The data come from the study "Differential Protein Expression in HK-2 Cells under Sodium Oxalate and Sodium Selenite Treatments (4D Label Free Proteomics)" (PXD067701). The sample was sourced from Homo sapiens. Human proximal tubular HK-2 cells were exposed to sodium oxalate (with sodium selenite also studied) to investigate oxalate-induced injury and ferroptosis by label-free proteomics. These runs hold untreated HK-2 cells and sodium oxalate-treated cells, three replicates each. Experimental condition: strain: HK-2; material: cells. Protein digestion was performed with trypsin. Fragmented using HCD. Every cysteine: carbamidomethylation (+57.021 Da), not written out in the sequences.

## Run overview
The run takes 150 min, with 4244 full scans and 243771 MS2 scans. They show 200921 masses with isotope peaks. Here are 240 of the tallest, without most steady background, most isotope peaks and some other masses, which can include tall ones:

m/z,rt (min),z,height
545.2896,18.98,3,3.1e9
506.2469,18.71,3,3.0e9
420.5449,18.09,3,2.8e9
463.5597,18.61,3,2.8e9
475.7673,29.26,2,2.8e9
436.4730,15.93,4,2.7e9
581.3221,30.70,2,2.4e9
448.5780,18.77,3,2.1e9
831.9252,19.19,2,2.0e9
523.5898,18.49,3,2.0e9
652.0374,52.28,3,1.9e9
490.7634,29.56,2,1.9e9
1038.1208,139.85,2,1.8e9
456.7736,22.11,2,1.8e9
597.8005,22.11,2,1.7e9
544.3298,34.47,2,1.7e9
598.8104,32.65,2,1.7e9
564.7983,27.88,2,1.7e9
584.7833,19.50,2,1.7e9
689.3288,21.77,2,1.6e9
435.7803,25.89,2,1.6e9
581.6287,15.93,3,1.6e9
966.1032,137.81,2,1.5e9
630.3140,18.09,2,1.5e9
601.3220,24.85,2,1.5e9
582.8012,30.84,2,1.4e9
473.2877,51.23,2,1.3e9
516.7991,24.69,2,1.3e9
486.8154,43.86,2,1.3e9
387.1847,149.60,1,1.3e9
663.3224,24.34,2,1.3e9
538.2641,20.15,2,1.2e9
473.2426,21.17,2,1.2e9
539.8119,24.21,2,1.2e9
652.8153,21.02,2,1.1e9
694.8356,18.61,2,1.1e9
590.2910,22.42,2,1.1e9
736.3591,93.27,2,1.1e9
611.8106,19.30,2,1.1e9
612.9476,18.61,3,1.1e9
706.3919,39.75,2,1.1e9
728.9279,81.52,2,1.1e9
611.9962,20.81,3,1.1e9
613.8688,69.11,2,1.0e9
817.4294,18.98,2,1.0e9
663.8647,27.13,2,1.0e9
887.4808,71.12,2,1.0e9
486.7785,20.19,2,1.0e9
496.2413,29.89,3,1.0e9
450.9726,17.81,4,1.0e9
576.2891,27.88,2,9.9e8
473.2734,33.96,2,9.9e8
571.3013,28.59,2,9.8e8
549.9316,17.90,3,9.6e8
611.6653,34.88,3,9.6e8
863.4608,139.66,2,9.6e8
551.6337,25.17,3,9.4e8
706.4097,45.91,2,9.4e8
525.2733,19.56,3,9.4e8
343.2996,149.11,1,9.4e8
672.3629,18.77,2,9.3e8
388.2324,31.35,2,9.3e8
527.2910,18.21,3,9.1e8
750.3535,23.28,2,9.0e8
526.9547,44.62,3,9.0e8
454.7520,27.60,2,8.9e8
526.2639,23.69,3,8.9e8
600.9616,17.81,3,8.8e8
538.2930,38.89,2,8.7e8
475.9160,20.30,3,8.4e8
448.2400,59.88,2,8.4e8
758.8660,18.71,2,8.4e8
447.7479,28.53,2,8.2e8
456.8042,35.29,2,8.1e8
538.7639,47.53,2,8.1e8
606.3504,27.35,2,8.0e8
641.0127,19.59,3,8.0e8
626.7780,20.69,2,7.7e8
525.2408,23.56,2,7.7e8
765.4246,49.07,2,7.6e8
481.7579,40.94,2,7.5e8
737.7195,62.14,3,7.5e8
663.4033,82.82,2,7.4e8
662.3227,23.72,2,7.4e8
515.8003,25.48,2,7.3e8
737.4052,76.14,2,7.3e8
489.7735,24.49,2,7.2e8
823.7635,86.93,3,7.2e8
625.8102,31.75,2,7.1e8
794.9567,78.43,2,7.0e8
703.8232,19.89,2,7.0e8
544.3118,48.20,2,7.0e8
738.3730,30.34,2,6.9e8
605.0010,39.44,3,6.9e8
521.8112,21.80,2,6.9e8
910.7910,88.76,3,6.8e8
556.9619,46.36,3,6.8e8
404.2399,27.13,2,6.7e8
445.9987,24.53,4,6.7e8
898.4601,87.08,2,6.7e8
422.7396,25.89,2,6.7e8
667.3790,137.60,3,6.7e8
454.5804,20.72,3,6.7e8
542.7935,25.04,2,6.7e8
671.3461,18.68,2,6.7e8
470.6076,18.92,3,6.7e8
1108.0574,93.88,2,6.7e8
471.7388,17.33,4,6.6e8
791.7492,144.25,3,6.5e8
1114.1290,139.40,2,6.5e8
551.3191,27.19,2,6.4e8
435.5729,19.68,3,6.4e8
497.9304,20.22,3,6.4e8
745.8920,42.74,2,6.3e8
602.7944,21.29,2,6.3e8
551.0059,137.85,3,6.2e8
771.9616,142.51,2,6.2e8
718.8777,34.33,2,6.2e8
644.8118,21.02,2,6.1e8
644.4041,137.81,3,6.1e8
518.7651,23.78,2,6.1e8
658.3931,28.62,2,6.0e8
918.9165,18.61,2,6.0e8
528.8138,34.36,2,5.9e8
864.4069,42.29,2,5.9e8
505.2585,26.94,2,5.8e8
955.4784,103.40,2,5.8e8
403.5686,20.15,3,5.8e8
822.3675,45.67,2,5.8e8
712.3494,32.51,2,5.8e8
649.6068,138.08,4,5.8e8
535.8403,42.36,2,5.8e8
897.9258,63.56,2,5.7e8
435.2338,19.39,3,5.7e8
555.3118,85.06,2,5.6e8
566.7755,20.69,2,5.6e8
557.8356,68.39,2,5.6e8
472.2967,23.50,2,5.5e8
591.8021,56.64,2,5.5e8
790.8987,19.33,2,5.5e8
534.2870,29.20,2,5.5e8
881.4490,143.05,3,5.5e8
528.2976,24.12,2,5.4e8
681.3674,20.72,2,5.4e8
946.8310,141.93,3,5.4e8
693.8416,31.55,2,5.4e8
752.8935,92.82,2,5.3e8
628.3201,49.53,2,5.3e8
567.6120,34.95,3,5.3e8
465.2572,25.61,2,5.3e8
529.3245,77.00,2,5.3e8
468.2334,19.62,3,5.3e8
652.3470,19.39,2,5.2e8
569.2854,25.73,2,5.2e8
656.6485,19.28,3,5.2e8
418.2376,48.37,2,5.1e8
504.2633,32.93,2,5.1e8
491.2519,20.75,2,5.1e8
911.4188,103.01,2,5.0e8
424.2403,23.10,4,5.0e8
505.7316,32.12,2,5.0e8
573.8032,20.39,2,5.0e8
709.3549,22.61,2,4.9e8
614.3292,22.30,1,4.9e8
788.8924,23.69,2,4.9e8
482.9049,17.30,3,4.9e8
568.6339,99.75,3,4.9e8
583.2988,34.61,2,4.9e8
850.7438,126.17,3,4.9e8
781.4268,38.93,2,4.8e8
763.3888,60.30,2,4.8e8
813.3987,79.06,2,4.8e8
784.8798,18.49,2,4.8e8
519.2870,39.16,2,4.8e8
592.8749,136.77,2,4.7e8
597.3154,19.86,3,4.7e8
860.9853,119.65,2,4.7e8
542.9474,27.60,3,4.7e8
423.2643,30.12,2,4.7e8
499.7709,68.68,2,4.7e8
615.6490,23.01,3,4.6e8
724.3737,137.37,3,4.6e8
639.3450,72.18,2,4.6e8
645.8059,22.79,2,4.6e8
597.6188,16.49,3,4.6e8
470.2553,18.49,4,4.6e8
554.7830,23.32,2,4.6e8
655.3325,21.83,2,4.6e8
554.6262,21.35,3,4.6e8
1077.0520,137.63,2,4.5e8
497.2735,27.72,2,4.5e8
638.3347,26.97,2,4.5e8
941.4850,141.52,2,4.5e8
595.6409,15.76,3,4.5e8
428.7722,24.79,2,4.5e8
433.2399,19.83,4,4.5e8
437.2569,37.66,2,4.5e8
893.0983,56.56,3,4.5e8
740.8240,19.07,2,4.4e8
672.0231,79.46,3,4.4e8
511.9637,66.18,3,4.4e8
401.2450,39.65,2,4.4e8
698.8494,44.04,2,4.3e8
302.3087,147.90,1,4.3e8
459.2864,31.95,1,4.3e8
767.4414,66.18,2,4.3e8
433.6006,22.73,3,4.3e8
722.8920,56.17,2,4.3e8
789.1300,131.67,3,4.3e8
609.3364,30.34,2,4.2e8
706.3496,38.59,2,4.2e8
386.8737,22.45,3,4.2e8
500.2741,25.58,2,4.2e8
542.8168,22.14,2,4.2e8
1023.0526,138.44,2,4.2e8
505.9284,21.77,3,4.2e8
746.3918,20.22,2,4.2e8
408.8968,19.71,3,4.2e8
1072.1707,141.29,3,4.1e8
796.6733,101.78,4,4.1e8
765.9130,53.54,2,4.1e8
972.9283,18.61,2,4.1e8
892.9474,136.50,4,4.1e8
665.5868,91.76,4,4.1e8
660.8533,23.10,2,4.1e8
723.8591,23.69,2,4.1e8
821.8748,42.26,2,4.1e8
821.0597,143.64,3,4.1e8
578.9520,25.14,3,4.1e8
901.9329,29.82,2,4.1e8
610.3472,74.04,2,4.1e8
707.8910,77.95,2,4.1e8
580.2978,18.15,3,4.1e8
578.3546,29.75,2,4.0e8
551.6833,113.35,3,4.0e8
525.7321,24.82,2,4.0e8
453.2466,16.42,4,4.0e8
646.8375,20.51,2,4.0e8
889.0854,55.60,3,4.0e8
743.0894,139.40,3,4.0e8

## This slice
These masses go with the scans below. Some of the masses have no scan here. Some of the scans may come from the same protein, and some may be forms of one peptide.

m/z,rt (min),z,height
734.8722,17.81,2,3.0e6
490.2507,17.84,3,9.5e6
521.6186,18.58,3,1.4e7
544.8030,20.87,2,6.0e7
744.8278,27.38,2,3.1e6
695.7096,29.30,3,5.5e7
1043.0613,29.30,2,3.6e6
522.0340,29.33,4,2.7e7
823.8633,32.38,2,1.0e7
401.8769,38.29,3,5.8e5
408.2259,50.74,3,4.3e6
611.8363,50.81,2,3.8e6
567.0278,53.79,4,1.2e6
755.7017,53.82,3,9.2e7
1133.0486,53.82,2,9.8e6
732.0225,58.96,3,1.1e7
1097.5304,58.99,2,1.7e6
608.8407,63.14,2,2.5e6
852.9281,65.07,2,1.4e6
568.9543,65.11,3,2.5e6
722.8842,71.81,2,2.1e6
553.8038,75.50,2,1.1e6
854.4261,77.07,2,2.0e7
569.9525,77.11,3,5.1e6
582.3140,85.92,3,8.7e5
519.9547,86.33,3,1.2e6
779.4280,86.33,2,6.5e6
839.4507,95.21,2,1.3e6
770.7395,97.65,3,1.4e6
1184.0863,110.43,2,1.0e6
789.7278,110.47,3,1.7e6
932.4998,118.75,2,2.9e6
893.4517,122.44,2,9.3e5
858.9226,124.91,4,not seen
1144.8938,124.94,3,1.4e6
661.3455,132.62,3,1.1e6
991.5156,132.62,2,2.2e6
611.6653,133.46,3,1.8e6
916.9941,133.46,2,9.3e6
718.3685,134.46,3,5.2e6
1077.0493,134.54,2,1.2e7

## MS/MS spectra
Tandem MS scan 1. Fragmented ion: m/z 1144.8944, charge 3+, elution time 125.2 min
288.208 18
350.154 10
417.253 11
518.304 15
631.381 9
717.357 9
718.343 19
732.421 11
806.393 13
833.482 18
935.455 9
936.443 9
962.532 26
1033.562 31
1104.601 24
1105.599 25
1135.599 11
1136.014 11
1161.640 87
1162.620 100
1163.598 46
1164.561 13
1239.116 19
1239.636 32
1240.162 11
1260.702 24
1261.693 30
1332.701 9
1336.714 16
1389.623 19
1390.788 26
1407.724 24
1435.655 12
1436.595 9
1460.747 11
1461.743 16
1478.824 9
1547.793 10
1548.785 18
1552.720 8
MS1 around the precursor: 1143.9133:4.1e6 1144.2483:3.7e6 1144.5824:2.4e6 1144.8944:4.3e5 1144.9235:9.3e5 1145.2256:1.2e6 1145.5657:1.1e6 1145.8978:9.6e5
Labelled peaks: y2 (288.208), y3 (417.253), y12 (1407.724), y21^2 (1239.116), y13-H2O (1460.747), y13-NH3 (1461.743)
Interpretation: FTYDQDGEPIQTFHFQAPTMATYQVVELR
Posterior probability: 60%
Runners-up: another sequence or form 40%
Protein: SUN domain-containing protein 2 (SUN2, Q9UH99), if the peptide is right

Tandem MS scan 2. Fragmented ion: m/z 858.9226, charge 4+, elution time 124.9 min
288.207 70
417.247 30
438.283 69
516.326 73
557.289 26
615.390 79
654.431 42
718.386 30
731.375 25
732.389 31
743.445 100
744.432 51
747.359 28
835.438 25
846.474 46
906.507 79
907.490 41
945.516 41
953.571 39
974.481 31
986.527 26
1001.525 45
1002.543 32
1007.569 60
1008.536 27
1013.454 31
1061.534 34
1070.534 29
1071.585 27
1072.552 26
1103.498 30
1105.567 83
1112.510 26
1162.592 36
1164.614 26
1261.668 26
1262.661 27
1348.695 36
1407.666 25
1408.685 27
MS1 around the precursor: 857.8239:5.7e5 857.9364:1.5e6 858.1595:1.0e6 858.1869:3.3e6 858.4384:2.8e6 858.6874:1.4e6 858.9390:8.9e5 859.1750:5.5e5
Labelled peaks: y2 (288.207), y3 (417.247), y4 (516.326), y5 (615.390), y6 (743.445), y7 (906.507), y8 (1007.569), b17^2 (1013.454), b19^2 (1112.510), y13-NH3^2 (731.375), y18-NH3^2 (1061.534), b19-H2O^2 (1103.498)
Interpretation: FTYDQDGEPIQTFHFQAPTMATYQVVELR
Posterior probability: 90%
Protein: SUN domain-containing protein 2 (SUN2, Q9UH99)

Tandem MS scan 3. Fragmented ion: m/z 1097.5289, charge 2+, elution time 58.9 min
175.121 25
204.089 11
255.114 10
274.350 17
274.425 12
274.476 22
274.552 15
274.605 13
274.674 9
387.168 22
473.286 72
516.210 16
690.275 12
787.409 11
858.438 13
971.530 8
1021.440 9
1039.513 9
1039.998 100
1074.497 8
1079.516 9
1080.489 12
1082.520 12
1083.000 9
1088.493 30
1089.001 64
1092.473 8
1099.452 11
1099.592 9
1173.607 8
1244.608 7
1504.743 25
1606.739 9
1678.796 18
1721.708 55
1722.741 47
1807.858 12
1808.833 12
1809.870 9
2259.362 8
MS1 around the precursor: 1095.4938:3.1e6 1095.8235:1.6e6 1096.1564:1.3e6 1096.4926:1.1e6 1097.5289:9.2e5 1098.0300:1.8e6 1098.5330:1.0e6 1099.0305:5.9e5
Labelled peaks: y1 (175.121), y4 (473.286), y7 (787.409), y8 (858.438), y9 (971.530), y11 (1173.607), y14 (1504.743), y16 (1678.796), y17 (1807.858), y19^2 (1039.998), b3 (387.168), b4 (516.210), b6 (690.275), b9 (1021.440), b10 (1092.473), b15 (1606.739), prec-H2O^2 (1088.493), prec-NH3^2 (1089.001)
Interpretation: DRDESSPYAAMLAAQDVAQR
Posterior probability: 99%
Protein: Small ribosomal subunit protein uS11 (RPS14, P62263)

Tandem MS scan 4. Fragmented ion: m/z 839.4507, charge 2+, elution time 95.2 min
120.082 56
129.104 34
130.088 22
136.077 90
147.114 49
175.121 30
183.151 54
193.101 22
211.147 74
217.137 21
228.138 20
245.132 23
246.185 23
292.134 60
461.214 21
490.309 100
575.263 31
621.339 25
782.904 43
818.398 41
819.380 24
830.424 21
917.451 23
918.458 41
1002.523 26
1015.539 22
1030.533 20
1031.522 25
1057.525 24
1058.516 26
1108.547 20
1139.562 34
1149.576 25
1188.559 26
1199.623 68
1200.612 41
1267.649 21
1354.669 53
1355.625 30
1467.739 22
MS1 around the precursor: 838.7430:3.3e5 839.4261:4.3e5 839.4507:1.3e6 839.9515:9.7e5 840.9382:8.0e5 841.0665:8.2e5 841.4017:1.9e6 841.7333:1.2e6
Labelled peaks: y1 (147.114), y2 (246.185), y4 (490.309), y5 (621.339), y9 (1139.562), y10 (1267.649), y11 (1354.669), y12 (1467.739), y13^2 (782.904), b2 (211.147), b9 (1057.525), b10 (1188.559), y1-H2O (129.104), y1-NH3 (130.088), a2 (183.151), prec-H2O^2 (830.424), int. PF-CO (217.137), int. PF (245.132), imm F (120.082)
Interpretation: LPLSQNQEFMPFVK
Posterior probability: 99%
Protein: Glycine--tRNA ligase (GARS1, P41250)

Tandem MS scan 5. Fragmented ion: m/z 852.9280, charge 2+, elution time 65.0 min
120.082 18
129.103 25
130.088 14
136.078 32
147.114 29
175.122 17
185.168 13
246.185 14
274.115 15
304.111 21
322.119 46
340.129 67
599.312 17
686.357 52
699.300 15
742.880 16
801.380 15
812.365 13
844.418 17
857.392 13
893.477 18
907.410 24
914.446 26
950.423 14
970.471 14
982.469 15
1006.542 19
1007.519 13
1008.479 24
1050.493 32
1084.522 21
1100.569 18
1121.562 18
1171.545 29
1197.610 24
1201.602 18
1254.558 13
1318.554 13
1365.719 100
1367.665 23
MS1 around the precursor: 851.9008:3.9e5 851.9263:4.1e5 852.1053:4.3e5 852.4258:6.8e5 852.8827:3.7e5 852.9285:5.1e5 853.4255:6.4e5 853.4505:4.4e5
Labelled peaks: y1 (147.114), y2 (246.185), y8 (893.477), y12 (1365.719), b3 (340.129), b7 (812.365), b9 (982.469), y1-H2O (129.103), y1-NH3 (130.088), y13-H2O^2 (742.880), b3-H2O (322.119), prec-NH3^2 (844.418), imm F (120.082), imm Y (136.078)
Interpretation: DSHPFDLGLYNEAVK
Posterior probability: 99%
Protein: Replication protein A 14 kDa subunit (RPA3, P35244)

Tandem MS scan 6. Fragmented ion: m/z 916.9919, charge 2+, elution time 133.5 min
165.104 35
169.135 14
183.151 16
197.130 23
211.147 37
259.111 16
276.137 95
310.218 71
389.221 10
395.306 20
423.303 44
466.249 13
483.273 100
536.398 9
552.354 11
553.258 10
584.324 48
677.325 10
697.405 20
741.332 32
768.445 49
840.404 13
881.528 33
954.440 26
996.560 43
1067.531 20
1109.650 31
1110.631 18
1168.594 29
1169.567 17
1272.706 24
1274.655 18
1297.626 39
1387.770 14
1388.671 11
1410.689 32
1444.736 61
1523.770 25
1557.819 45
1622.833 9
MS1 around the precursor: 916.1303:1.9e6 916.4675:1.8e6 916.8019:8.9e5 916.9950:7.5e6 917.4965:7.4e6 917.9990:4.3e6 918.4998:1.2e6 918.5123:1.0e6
Labelled peaks: y4 (483.273), y5 (584.324), y6 (697.405), y7 (768.445), y8 (881.528), y9 (996.560), y10 (1109.650), y11 (1272.706), b2 (276.137), b3 (389.221), y4-NH3 (466.249), b2-NH3 (259.111)
Interpretation: FQIGDYLDIAITPPNR
Posterior probability: 99%
Protein: Histone deacetylase complex subunit SAP18 (SAP18, O00422)

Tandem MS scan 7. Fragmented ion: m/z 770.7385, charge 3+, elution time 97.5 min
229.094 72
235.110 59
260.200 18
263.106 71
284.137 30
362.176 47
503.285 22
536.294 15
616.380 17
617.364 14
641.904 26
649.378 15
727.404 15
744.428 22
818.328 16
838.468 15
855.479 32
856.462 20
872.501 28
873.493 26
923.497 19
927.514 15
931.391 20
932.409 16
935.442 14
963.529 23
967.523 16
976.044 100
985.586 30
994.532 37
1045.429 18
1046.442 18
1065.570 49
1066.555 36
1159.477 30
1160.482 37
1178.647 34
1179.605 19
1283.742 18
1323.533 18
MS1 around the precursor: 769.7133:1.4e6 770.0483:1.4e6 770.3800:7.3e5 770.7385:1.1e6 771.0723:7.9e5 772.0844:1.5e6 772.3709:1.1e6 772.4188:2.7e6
Labelled peaks: y7 (838.468), y16^2 (927.514), y17^2 (976.044), b3 (229.094), y17-NH3^2 (967.523)
Interpretation: GGNMPGYLRPETAQGIFLNFK
Posterior probability: 40%
Runners-up: another sequence or form 60%
Protein: Glycine--tRNA ligase (GARS1, P41250), if the peptide is right

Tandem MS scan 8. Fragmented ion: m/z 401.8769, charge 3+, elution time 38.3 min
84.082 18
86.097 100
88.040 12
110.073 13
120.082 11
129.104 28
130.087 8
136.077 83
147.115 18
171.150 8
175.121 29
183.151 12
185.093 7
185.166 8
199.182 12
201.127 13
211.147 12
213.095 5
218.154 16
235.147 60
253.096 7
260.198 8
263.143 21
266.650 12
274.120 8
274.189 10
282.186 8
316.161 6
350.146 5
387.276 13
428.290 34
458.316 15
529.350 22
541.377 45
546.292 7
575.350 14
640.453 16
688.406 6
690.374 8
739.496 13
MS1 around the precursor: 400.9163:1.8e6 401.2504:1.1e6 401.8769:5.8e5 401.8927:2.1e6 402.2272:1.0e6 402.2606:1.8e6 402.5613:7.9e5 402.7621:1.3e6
Labelled peaks: y1 (175.121), y4 (546.292), a1 (88.040), a2 (274.120), imm K-NH3 (84.082), imm L/I (86.097)
Interpretation: DWDLKEELR
Posterior probability: 25%
Runners-up: LSDEGEWLVR 10%; another sequence or form 65%
Protein: Vacuolar protein sorting-associated protein 16 homolog (VPS16, Q9H269), if the peptide is right

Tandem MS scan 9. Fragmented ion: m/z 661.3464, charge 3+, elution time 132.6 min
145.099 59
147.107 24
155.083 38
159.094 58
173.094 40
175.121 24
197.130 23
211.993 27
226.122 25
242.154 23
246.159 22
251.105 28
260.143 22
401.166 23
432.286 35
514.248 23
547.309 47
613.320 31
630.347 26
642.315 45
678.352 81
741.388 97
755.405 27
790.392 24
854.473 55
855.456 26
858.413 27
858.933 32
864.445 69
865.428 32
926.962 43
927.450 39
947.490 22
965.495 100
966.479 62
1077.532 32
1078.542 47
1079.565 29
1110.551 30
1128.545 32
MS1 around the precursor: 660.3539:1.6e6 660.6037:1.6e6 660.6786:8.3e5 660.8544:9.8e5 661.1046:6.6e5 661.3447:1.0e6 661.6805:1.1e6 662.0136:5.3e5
Labelled peaks: y4 (432.286), y5 (547.309), y6 (678.352), y7 (864.445), y8 (965.495), y9 (1128.545), b2 (197.130), b6 (613.320), b7 (741.388), b8 (854.473), y8-H2O (947.490), y9-H2O (1110.551), int. AT-CO (145.099), int. AT-H2O (155.083), int. AT (173.094), int. LQ (242.154), int. PSSELQ (642.315), imm W (159.094)
Interpretation: VPSSELQIYTWMDATLK
Posterior probability: 99%
Protein: Histone deacetylase complex subunit SAP18 (SAP18, O00422)

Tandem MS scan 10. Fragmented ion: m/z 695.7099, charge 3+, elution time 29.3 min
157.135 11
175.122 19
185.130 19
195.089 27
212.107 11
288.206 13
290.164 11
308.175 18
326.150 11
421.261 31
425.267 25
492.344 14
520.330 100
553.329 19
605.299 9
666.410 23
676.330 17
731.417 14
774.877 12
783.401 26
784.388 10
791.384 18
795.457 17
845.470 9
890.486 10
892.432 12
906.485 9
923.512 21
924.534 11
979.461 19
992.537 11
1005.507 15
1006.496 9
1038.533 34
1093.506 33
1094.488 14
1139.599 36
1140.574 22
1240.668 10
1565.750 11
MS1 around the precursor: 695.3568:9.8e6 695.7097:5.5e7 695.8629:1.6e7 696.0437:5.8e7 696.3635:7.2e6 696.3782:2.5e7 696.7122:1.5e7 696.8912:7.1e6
Labelled peaks: y1 (175.122), y2 (288.206), y3 (425.267), y4 (553.329), y5 (666.410), y6 (795.457), y7 (923.512), y8 (1038.533), y9 (1139.599), y13^2 (783.401), b2 (195.089), b3 (308.175), b4 (421.261), b5 (520.330), b8 (845.470), y7-NH3 (906.485), y13-NH3^2 (774.877), b3-H2O (290.164), int. PN (212.107), int. PNN (326.150)
Interpretation: HGLLVPNNTTDQELQHIR
Posterior probability: 99%
Protein: Eukaryotic translation initiation factor 6 (EIF6, P56537)

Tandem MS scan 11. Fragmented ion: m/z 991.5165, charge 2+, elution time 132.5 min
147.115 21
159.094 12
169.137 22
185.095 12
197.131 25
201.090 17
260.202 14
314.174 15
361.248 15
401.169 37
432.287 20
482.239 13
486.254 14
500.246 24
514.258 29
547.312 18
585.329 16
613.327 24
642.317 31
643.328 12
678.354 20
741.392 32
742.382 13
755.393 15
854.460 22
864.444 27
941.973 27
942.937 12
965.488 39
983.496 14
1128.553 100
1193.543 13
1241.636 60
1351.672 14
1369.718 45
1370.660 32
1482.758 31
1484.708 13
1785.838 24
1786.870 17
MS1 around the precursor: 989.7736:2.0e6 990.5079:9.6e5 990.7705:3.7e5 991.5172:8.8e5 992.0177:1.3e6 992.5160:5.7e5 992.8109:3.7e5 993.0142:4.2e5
Same neutral mass as scan 9, at another charge and at about the same time. The peaks in common include that scan's b7, b8, y4, y5, y6, y7, y8 and y9.
Labelled peaks: y1 (147.115), y2 (260.202), y3 (361.248), y4 (432.287), y5 (547.312), y6 (678.354), y7 (864.444), y8 (965.488), y9 (1128.553), y10 (1241.636), y11 (1369.718), y12 (1482.758), y16^2 (941.973), b2 (197.131), b5 (500.246), b6 (613.327), b7 (741.392), b8 (854.460), y11-H2O (1351.672), b5-H2O (482.239), a2 (169.137), a6 (585.329), int. PS (185.095), int. PSSE (401.169), int. PSSEL (514.258), int. PSSELQ (642.317), imm W (159.094)
Interpretation: VPSSELQIYTWMDATLK
Posterior probability: 99%
Protein: Histone deacetylase complex subunit SAP18 (SAP18, O00422)

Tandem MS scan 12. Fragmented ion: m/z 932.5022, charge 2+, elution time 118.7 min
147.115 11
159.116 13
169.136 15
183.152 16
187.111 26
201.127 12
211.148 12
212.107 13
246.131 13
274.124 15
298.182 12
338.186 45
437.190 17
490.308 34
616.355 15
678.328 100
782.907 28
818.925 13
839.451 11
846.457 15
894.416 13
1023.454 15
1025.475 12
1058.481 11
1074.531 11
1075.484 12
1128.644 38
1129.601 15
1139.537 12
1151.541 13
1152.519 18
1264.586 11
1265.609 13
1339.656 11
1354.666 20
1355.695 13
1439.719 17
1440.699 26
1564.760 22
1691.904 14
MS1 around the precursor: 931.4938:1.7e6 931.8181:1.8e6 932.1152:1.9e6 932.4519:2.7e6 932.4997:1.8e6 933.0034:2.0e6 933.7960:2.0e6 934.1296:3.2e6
Against scan 4, the neutral mass is about 186.10 Da heavier. Recurring here: that scan's y1, y4, y11 and y13^2.
Labelled peaks: y1 (147.115), y4 (490.308), y11 (1354.666), y13^2 (782.907), y14^2 (839.451), b2 (187.111), a2 (159.116), int. PLS (298.182)
Interpretation: SVLPLSQNQEFMPFVK
Posterior probability: 90%
Protein: Glycine--tRNA ligase (GARS1, P41250)

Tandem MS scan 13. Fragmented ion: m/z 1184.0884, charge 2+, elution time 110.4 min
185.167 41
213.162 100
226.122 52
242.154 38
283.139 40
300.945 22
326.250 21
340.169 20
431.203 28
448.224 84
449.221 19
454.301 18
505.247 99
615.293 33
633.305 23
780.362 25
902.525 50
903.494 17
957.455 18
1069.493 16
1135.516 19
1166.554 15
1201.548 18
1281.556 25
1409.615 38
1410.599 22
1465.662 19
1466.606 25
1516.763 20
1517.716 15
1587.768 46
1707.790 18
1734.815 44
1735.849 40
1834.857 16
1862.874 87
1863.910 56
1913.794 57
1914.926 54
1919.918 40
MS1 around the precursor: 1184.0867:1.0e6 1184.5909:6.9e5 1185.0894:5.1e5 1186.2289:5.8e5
Labelled peaks: y4 (448.224), y5 (505.247), y6 (633.305), y7 (780.362), y13 (1465.662), b2 (213.162), b3 (326.250), b4 (454.301), b8 (902.525), b13 (1516.763), b14 (1587.768), b15 (1734.815), b16 (1862.874), b17 (1919.918), y4-NH3 (431.203), y19-NH3^2 (1069.493), a2 (185.167), int. QP (226.122), int. LQ (242.154), int. PDVH (449.221)
Interpretation: VILQPDVHPGNCWAFQGPQGF
Posterior probability: 90%
Protein: SUN domain-containing protein 2 (SUN2, Q9UH99)

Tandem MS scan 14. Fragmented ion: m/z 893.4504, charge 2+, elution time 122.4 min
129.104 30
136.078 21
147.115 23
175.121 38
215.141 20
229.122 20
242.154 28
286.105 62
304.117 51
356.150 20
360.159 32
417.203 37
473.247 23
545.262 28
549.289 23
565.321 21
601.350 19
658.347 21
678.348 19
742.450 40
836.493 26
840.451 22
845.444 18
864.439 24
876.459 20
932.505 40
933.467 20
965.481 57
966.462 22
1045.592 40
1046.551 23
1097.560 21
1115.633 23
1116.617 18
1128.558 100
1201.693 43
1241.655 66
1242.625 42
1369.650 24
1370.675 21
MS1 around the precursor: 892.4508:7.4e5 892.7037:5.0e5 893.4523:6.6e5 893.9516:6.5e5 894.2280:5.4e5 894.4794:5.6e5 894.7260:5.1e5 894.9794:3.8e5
Relative to scan 9, this peptide measures about 196.13 Da lighter. The peaks in common include scan 9's y6, y7, y8 and y9. Moved by the same mass: that scan's b7 to 545.262 (b5 here), b8 to 658.347 (b6 here).
Labelled peaks: y1 (147.115), y6 (678.348), y7 (864.439), y8 (965.481), y9 (1128.558), b3 (304.117), b4 (417.203), b5 (545.262), b6 (658.347), y1-H2O (129.104), b3-H2O (286.105), imm Y (136.078)
Interpretation: SSELQIYTWMDATLK
Posterior probability: 99%
Protein: Histone deacetylase complex subunit SAP18 (SAP18, O00422)

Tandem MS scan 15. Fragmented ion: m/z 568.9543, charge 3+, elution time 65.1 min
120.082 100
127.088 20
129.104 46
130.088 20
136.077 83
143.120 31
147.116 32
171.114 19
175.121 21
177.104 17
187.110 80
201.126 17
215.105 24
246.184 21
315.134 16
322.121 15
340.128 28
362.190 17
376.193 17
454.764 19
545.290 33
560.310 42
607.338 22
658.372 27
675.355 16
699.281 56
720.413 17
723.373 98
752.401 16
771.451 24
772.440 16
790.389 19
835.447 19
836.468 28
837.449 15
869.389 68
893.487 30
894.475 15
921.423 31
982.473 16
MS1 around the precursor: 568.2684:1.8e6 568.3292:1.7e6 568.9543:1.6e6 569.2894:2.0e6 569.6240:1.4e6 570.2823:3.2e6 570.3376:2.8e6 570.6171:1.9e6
The same neutral mass as scan 5, in a different charge state and at about the same time. Shared peaks include scan 5's b3, b9, y1, y2 and y8.
Labelled peaks: y1 (147.116), y2 (246.184), y5 (560.310), y6 (723.373), y6^2 (362.190), y7 (836.468), y8 (893.487), b3 (340.128), b6 (699.281), b8 (869.389), b9 (982.473), y1-H2O (129.104), y1-NH3 (130.088), b3-H2O (322.121), int. LG-CO (143.120), int. LG (171.114), int. NEA (315.134), int. FDL (376.193), imm F (120.082), imm Y (136.077)
Interpretation: DSHPFDLGLYNEAVK
Posterior probability: 99%
Protein: Replication protein A 14 kDa subunit (RPA3, P35244)

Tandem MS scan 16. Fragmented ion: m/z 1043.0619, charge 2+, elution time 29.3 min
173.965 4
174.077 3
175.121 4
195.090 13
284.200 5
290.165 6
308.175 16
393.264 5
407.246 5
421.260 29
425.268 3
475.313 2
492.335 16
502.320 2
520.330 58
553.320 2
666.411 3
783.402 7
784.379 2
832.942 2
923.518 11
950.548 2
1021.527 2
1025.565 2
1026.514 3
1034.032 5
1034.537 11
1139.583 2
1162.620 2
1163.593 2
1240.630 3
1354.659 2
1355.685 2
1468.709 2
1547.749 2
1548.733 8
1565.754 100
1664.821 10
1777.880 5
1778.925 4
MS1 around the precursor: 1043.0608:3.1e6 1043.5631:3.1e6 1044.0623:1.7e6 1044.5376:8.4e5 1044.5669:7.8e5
The same neutral mass as scan 10, in a different charge state and at about the same time. Shared peaks include scan 10's b5, y1, y3, y4, y5, y7, y9 and y13^2.
Labelled peaks: y1 (175.121), y3 (425.268), y4 (553.320), y5 (666.411), y7 (923.518), y9 (1139.583), y10 (1240.630), y11 (1354.659), y12 (1468.709), y13 (1565.754), y13^2 (783.402), y14 (1664.821), y14^2 (832.942), b2 (195.090), b3 (308.175), b4 (421.260), b5 (520.330), b11 (1162.620), y8-NH3 (1021.527), y13-H2O (1547.749), y13-NH3 (1548.733), b3-H2O (290.165), b5-H2O (502.320), a4 (393.264), a5 (492.335), prec-H2O^2 (1034.032), prec-NH3^2 (1034.537), int. GLL (284.200)
Interpretation: HGLLVPNNTTDQELQHIR
Posterior probability: 99%
Protein: Eukaryotic translation initiation factor 6 (EIF6, P56537)

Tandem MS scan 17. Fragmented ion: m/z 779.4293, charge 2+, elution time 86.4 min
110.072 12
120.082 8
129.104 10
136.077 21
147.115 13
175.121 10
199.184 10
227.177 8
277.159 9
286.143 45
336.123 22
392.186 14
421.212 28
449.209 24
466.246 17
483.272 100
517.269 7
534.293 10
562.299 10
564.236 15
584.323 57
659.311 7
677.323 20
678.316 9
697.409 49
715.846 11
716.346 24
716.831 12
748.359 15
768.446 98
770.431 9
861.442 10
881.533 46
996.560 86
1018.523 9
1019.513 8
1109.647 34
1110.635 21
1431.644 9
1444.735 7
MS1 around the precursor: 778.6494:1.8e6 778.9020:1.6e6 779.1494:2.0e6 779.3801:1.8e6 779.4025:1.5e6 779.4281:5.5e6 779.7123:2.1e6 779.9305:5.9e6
Against scan 6, this peptide measures about 275.13 Da lighter. The peaks in common include scan 6's y4, y5, y6, y7, y8, y9 and y10.
Labelled peaks: y1 (175.121), y4 (483.272), y5 (584.323), y6 (697.409), y7 (768.446), y8 (881.533), y9 (996.560), y10 (1109.647), b3 (286.143), b4 (449.209), b5 (562.299), b6 (677.323), b8 (861.442), y4-NH3 (466.246), b6-H2O (659.311), a4 (421.212), int. YL (277.159), int. GDY (336.123), int. DYL (392.186), imm Y (136.077)
Interpretation: IGDYLDIAITPPNR
Posterior probability: 99%
Protein: Histone deacetylase complex subunit SAP18 (SAP18, O00422)

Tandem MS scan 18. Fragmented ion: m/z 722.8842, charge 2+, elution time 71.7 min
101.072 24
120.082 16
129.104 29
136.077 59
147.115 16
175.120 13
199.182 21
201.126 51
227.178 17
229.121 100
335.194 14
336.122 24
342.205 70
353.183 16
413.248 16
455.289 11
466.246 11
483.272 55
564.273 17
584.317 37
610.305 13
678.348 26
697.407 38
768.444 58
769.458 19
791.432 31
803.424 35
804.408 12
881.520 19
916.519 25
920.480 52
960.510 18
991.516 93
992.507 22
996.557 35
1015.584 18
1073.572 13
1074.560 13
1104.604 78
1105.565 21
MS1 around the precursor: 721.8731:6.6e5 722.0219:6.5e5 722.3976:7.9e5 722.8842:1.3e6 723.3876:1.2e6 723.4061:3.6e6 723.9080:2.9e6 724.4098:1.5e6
Against scan 17, this peptide measures about 113.09 Da lighter. Shared peaks include that scan's y1, y4, y5, y6, y7 and y9. Moved by the same mass: scan 17's b4 to 336.122 (b3 here).
Labelled peaks: y1 (175.120), y4 (483.272), y5 (584.317), y6 (697.407), y7 (768.444), y9 (996.557), b3 (336.122), y4-NH3 (466.246), int. LDI (342.205), imm Y (136.077)
Interpretation: GDYLDIAITPPNR
Posterior probability: 99%
Protein: Histone deacetylase complex subunit SAP18 (SAP18, O00422)

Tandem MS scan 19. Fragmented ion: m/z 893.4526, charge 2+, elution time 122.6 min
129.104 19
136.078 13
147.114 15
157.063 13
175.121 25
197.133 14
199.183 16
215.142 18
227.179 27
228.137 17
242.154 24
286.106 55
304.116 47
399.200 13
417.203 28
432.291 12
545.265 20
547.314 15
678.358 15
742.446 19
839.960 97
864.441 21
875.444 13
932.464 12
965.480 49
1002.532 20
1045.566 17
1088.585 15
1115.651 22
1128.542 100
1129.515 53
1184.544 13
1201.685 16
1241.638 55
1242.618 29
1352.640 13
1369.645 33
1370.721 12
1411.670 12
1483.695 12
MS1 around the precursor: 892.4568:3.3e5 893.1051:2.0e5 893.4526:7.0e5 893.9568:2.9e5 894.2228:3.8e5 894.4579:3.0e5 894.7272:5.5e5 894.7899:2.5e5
The same precursor as scan 14 and at about the same time. Shared peaks include scan 14's b3, b4, b5, y1, y6, y7, y8 and y9.
Labelled peaks: y1 (147.114), y4 (432.291), y5 (547.314), y6 (678.358), y7 (864.441), y8 (965.480), y9 (1128.542), y10 (1241.638), b3 (304.116), b4 (417.203), b5 (545.265), y1-H2O (129.104), b2-H2O (157.063), b3-H2O (286.106), b4-H2O (399.200), int. TL (215.142), int. LQ (242.154), imm Y (136.078)
Interpretation: SSELQIYTWMDATLK
Posterior probability: 99%
Protein: Histone deacetylase complex subunit SAP18 (SAP18, O00422)

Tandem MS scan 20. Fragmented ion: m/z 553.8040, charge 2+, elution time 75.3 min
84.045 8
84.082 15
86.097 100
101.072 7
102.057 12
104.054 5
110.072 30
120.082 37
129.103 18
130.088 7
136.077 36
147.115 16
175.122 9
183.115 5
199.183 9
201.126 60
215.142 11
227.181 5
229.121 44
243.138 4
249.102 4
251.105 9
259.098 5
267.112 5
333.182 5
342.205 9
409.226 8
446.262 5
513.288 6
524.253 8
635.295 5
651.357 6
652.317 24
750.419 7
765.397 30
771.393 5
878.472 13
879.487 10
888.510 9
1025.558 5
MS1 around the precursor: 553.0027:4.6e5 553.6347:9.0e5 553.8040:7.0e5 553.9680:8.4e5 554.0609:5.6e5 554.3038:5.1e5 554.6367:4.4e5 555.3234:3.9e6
Labelled peaks: y1 (175.122), y3 (409.226), y4 (524.253), y5 (652.317), y6 (765.397), y7 (878.472), b2 (229.121), b3 (342.205), y5-NH3 (635.295), a2 (201.126), imm Q-NH3 (84.045), imm L/I (86.097), imm Q (101.072), imm F (120.082)
Interpretation: DLLLQDFSR
Posterior probability: 99%
Protein: Translocon-associated protein subunit gamma (SSR3, Q9UNL2)

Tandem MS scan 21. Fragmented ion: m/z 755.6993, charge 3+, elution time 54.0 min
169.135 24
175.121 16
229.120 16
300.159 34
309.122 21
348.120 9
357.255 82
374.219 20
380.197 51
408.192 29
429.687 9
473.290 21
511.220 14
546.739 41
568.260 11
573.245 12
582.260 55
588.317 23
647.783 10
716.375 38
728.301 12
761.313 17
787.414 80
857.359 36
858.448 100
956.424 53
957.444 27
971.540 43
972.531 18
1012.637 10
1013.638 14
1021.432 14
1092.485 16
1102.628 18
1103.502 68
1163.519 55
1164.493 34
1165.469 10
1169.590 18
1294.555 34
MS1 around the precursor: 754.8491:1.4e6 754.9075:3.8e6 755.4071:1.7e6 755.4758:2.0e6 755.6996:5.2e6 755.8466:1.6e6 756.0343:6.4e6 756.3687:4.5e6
Against scan 3, this peptide measures about 71.03 Da heavier. The peaks in common include scan 3's y1, y4, y7, y8 and y9. Shifted by that mass: that scan's b6 to 761.313 (b7 here), b9 to 1092.485 (b10 here), b10 to 1163.519 (b11 here).
Labelled peaks: y1 (175.121), y3 (374.219), y4 (473.290), y5 (588.317), y6 (716.375), y7 (787.414), y8 (858.448), y9 (971.540), b7 (761.313), b8^2 (429.687), b9 (1021.432), b9^2 (511.220), b10 (1092.485), b10^2 (546.739), b11 (1163.519), b11^2 (582.260), b12 (1294.555), b12^2 (647.783), b11-H2O^2 (573.245)
Interpretation: ADRDESSPYAAMLAAQDVAQR
Posterior probability: 99%
Protein: Small ribosomal subunit protein uS11 (RPS14, P62263)

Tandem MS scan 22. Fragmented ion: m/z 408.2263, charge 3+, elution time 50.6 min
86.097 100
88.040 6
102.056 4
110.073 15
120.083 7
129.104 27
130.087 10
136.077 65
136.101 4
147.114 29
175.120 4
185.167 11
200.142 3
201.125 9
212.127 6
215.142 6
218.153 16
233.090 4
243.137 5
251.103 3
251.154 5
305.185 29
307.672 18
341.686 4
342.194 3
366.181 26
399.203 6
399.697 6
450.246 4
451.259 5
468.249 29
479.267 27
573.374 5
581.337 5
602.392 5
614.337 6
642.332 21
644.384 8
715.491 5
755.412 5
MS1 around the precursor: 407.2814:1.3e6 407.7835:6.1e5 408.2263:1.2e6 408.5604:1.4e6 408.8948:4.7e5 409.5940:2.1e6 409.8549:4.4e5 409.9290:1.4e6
Labelled peaks: y1 (147.114), y2 (218.153), y3 (305.185), y4 (468.249), y5 (581.337), b3 (366.181), b4 (479.267), b5 (642.332), b6 (755.412), y1-H2O (129.104), y1-NH3 (130.087), y2-H2O (200.142), a1 (88.040), a2 (201.125), a5 (614.337), int. LH (251.154), imm L/I (86.097), imm H (110.073), imm Y (136.077)
Interpretation: DLHLYLYSAK
Posterior probability: 99%
Protein: Glycine--tRNA ligase (GARS1, P41250)

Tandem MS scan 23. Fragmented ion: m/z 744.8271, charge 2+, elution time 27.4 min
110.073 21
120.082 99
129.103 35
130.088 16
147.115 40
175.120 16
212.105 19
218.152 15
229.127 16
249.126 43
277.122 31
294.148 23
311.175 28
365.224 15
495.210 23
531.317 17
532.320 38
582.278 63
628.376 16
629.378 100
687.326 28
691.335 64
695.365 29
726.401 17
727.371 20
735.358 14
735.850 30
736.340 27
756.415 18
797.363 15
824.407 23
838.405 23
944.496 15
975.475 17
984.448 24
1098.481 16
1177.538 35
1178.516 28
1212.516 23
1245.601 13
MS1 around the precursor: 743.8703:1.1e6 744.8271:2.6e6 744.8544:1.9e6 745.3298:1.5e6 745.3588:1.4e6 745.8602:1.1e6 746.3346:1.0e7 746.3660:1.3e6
Labelled peaks: y1 (147.115), y2 (218.152), y3 (365.224), y5 (582.278), y6 (695.365), y7 (824.407), y8 (984.448), y9 (1098.481), b2 (277.122), y1-H2O (129.103), y1-NH3 (130.088), a2 (249.126), imm F (120.082)
Interpretation: FENNCEIGCFAK
Posterior probability: 99%
Protein: Eukaryotic translation initiation factor 6 (EIF6, P56537)

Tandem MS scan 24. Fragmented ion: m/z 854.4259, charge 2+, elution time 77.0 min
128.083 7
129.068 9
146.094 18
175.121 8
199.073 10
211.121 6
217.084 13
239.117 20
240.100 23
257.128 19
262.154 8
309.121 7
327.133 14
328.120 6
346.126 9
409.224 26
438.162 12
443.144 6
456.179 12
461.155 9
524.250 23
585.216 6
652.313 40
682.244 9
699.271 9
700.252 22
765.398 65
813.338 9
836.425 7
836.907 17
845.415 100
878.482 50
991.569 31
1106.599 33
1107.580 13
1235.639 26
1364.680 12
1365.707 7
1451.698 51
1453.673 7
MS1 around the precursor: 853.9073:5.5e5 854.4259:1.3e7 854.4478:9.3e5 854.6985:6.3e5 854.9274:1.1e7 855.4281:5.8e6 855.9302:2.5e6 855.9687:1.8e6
Compared with scan 20, this peptide measures about 601.24 Da heavier. Shared peaks include that scan's y1, y3, y4, y5, y6 and y7.
Labelled peaks: y1 (175.121), y2 (262.154), y3 (409.224), y4 (524.250), y5 (652.313), y6 (765.398), y7 (878.482), y8 (991.569), y9 (1106.599), y10 (1235.639), y11 (1364.680), b2 (257.128), b2-H2O (239.117), b2-NH3 (240.100), b3-NH3 (327.133), b4-NH3 (456.179), b5-NH3 (585.216), b6-H2O (699.271), b6-NH3 (700.252), b7-NH3 (813.338), prec-H2O^2 (845.415), int. SE-H2O (199.073), int. SE (217.084), int. SEE-H2O (328.120), int. SEE (346.126), int. SEED (461.155)
Interpretation: QQSEEDLLLQDFSR
Posterior probability: 99%
Protein: Translocon-associated protein subunit gamma (SSR3, Q9UNL2)

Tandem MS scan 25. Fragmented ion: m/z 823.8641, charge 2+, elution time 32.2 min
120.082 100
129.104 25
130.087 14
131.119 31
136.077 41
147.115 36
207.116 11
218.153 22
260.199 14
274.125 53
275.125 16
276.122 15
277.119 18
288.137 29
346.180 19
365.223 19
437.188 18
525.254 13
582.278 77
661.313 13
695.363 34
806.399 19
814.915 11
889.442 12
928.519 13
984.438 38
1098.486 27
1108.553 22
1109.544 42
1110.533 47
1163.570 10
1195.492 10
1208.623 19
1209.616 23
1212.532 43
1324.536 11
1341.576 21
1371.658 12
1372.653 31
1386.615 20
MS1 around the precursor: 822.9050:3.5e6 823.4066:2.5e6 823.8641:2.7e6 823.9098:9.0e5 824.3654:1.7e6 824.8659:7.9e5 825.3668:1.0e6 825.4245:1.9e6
Compared with scan 23, this peptide measures about 158.07 Da heavier. Shared peaks include scan 23's y1, y2, y3, y5, y6, y8 and y9.
Labelled peaks: y1 (147.115), y2 (218.153), y3 (365.223), y4 (525.254), y5 (582.278), y6 (695.363), y8 (984.438), y9 (1098.486), y10 (1212.532), y11 (1341.576), y1-H2O (129.104), y1-NH3 (130.087), y7-H2O (806.399), b3-H2O (288.137), imm F (120.082)
Interpretation: ASFENNCEIGCFAK
Posterior probability: 99%
Protein: Eukaryotic translation initiation factor 6 (EIF6, P56537)

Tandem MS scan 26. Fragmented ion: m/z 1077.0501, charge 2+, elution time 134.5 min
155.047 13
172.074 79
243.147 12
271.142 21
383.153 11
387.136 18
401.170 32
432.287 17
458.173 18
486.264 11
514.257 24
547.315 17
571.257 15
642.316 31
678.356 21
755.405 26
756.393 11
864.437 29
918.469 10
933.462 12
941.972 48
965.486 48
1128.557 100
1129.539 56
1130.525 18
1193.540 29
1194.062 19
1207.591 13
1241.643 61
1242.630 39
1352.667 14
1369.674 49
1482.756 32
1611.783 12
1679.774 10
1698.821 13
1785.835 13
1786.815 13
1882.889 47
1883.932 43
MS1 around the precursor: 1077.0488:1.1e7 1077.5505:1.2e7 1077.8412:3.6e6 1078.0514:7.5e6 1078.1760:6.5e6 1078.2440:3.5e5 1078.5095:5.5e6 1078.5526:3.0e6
Compared with scan 11, the neutral mass is about 171.07 Da heavier. The peaks in common include scan 11's y5, y6, y7, y8, y9, y10, y12 and y16^2.
Labelled peaks: y4 (432.287), y5 (547.315), y6 (678.356), y7 (864.437), y8 (965.486), y9 (1128.557), y10 (1241.643), y11 (1369.674), y12 (1482.756), y13 (1611.783), y14 (1698.821), y16^2 (941.972), b2 (172.074), b3 (271.142), y11-NH3 (1352.667), y16-NH3^2 (933.462), b2-NH3 (155.047), a3 (243.147), int. PSSE (401.170), int. PSSEL (514.257), int. PSSELQ (642.316)
Interpretation: GNVPSSELQIYTWMDATLK
Posterior probability: 99%
Protein: Histone deacetylase complex subunit SAP18 (SAP18, O00422)

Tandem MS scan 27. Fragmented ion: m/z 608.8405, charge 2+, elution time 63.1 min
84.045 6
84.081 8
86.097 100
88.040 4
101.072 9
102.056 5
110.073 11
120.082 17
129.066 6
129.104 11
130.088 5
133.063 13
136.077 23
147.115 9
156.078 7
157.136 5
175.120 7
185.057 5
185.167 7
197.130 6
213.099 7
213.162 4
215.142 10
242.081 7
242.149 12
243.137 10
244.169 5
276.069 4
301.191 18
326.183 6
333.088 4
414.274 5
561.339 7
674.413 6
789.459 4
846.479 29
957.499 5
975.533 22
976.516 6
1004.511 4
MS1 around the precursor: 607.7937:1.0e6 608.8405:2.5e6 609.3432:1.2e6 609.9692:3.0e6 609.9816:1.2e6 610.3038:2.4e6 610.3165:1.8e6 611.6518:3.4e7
Labelled peaks: y1 (147.115), y2 (244.169), y3 (301.191), y4 (414.274), y5 (561.339), y6 (674.413), y7 (789.459), y8 (846.479), y9 (975.533), b2 (129.066), b3 (242.149), y1-H2O (129.104), y1-NH3 (130.088), y9-H2O (957.499), a2 (101.072), int. LE-CO (215.142), int. LE (243.137), imm E-H2O (84.045), imm K-NH3 (84.081), imm L/I (86.097), imm D (88.040), imm E (102.056), imm F (120.082)
Interpretation: GALEGDIFIGPK
Posterior probability: 70%
Runners-up: GALEGDLFIGPK 25%
Protein: Alpha-centractin (ACTR1A, P61163) (or a close relative)

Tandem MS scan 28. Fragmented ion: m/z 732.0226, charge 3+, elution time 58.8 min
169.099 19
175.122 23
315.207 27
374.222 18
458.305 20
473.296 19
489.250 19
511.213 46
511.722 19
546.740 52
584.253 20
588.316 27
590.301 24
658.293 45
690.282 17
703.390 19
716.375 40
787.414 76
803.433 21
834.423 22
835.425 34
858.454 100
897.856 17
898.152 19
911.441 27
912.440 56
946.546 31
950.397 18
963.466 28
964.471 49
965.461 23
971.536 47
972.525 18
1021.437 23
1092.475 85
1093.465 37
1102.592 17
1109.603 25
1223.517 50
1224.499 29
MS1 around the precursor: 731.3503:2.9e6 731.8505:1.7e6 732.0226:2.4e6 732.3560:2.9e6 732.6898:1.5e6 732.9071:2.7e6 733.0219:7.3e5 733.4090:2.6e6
Same neutral mass as scan 3, at another charge and at about the same time. Recurring here: that scan's b6, b9, b10, y1, y4, y7, y8 and y9.
Labelled peaks: y1 (175.122), y3 (374.222), y4 (473.296), y5 (588.316), y6 (716.375), y7 (787.414), y8 (858.454), y9 (971.536), y10 (1102.592), b6 (690.282), b8 (950.397), b9 (1021.437), b9^2 (511.213), b10 (1092.475), b10^2 (546.740), b11 (1223.517)
Interpretation: DRDESSPYAAMLAAQDVAQR
Posterior probability: 99%
Protein: Small ribosomal subunit protein uS11 (RPS14, P62263)

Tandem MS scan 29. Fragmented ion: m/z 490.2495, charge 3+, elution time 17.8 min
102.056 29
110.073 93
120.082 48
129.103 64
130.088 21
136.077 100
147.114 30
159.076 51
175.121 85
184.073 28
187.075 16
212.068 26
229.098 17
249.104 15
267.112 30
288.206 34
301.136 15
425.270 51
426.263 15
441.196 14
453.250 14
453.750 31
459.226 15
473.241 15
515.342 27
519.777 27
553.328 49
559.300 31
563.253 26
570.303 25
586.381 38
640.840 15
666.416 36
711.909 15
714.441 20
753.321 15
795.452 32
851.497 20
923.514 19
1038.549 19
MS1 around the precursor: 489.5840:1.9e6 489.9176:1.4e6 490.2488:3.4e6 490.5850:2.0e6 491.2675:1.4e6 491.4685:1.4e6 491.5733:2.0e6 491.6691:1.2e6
Compared with scan 10, the neutral mass is about 616.38 Da lighter. Recurring here: scan 10's y1, y2, y3, y4, y5, y6, y7 and y8.
Labelled peaks: y1 (175.121), y2 (288.206), y3 (425.270), y4 (553.328), y5 (666.416), y6 (795.452), y7 (923.514), y8 (1038.549), y8^2 (519.777), y9^2 (570.303), b2 (229.098), y7-H2O^2 (453.250), y7-NH3^2 (453.750), b2-NH3 (212.068), imm E (102.056), imm H (110.073)
Interpretation: NNTTDQELQHIR
Posterior probability: 99%
Protein: Eukaryotic translation initiation factor 6 (EIF6, P56537)

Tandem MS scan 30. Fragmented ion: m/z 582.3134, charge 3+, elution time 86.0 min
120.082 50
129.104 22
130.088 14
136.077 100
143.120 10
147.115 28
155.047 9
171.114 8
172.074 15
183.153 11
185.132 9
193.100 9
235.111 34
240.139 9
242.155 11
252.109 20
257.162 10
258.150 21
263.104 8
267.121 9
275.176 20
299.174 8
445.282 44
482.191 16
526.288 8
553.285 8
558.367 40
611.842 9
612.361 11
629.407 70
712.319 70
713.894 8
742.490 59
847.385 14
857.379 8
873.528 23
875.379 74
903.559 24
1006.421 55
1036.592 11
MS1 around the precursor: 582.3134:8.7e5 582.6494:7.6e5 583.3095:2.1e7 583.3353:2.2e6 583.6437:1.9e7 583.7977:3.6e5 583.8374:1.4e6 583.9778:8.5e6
Labelled peaks: y1 (147.115), b2 (171.114), b3 (258.150), b9 (875.379), y1-H2O (129.104), y1-NH3 (130.088), b3-H2O (240.139), b9-H2O (857.379), a2 (143.120)
Interpretation: VASMDSIGNLMVSPPVK
Posterior probability: 90%
Protein: Inactive protein-arginine deiminase type-6 (PADI6, Q6TGC4)

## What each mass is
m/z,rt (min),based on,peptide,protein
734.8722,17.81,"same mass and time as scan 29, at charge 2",NNTTDQELQHIR,EIF6
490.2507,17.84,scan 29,NNTTDQELQHIR,EIF6
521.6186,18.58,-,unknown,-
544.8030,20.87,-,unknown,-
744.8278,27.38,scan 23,FENNCEIGCFAK,EIF6
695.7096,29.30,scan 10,HGLLVPNNTTDQELQHIR,EIF6
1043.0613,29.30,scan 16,HGLLVPNNTTDQELQHIR,EIF6
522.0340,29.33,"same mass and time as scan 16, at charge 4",HGLLVPNNTTDQELQHIR,EIF6
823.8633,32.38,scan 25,ASFENNCEIGCFAK,EIF6
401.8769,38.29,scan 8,DWDLKEELR (only a guess),"VPS16, if the peptide is right"
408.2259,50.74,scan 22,DLHLYLYSAK,GARS1
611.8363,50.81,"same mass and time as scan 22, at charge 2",DLHLYLYSAK,GARS1
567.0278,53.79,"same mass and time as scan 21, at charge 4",ADRDESSPYAAMLAAQDVAQR,RPS14
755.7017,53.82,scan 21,ADRDESSPYAAMLAAQDVAQR,RPS14
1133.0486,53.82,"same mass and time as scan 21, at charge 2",ADRDESSPYAAMLAAQDVAQR,RPS14
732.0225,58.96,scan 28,DRDESSPYAAMLAAQDVAQR,RPS14
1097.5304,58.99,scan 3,DRDESSPYAAMLAAQDVAQR,RPS14
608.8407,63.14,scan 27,GALEGDIFIGPK (I or L uncertain),ACTR1A (or a close relative)
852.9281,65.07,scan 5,DSHPFDLGLYNEAVK,RPA3
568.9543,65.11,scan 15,DSHPFDLGLYNEAVK,RPA3
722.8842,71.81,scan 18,GDYLDIAITPPNR,SAP18
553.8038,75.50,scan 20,DLLLQDFSR,SSR3
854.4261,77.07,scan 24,QQSEEDLLLQDFSR,SSR3
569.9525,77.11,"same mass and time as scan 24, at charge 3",QQSEEDLLLQDFSR,SSR3
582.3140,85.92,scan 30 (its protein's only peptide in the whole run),VASMDSIGNLMVSPPVK,PADI6 (rests on one peptide)
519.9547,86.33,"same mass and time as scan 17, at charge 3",IGDYLDIAITPPNR,SAP18
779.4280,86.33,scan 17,IGDYLDIAITPPNR,SAP18
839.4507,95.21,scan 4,LPLSQNQEFMPFVK,GARS1
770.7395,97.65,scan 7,GGNMPGYLRPETAQGIFLNFK (only a guess),"GARS1, if the peptide is right"
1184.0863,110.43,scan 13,VILQPDVHPGNCWAFQGPQGF,SUN2
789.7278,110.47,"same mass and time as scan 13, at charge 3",VILQPDVHPGNCWAFQGPQGF,SUN2
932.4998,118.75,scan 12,SVLPLSQNQEFMPFVK,GARS1
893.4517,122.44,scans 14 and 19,SSELQIYTWMDATLK,SAP18
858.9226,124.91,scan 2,FTYDQDGEPIQTFHFQAPTMATYQVVELR,SUN2
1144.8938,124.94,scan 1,FTYDQDGEPIQTFHFQAPTMATYQVVELR (uncertain),"SUN2, if the peptide is right"
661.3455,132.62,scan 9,VPSSELQIYTWMDATLK,SAP18
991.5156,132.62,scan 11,VPSSELQIYTWMDATLK,SAP18
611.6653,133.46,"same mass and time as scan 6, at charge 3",FQIGDYLDIAITPPNR,SAP18
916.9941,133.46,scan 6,FQIGDYLDIAITPPNR,SAP18
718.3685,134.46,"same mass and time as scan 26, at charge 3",GNVPSSELQIYTWMDATLK,SAP18
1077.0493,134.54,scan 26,GNVPSSELQIYTWMDATLK,SAP18

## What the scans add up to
- Scans 2 and 13: 2 peptides of SUN domain-containing protein 2 (SUN2, Q9UH99). These scans cover residues 590-610 and 665-693 of its 717 residues. Scan 1 may belong here too.
- Scans 3, 21 and 28: 2 peptides of Small ribosomal subunit protein uS11 (RPS14, P62263). These scans cover residues 64-84 of its 151 residues.
- Scans 4, 12 and 22: 3 peptides of Glycine--tRNA ligase (GARS1, P41250). These scans cover residues 370-379 and 617-632 of its 739 residues. Scan 7 may belong here too.
- Scans 6, 9, 11, 14, 17, 18, 19 and 26: 6 peptides of Histone deacetylase complex subunit SAP18 (SAP18, O00422). These scans cover residues 49-67 and 127-142 of its 153 residues.
- Scans 10, 16, 23, 25 and 29: 4 peptides of Eukaryotic translation initiation factor 6 (EIF6, P56537). These scans cover residues 5-18 and 68-85 of its 245 residues.
- Scans 20 and 24: 2 peptides of Translocon-associated protein subunit gamma (SSR3, Q9UNL2). These scans cover residues 9-22 of its 185 residues.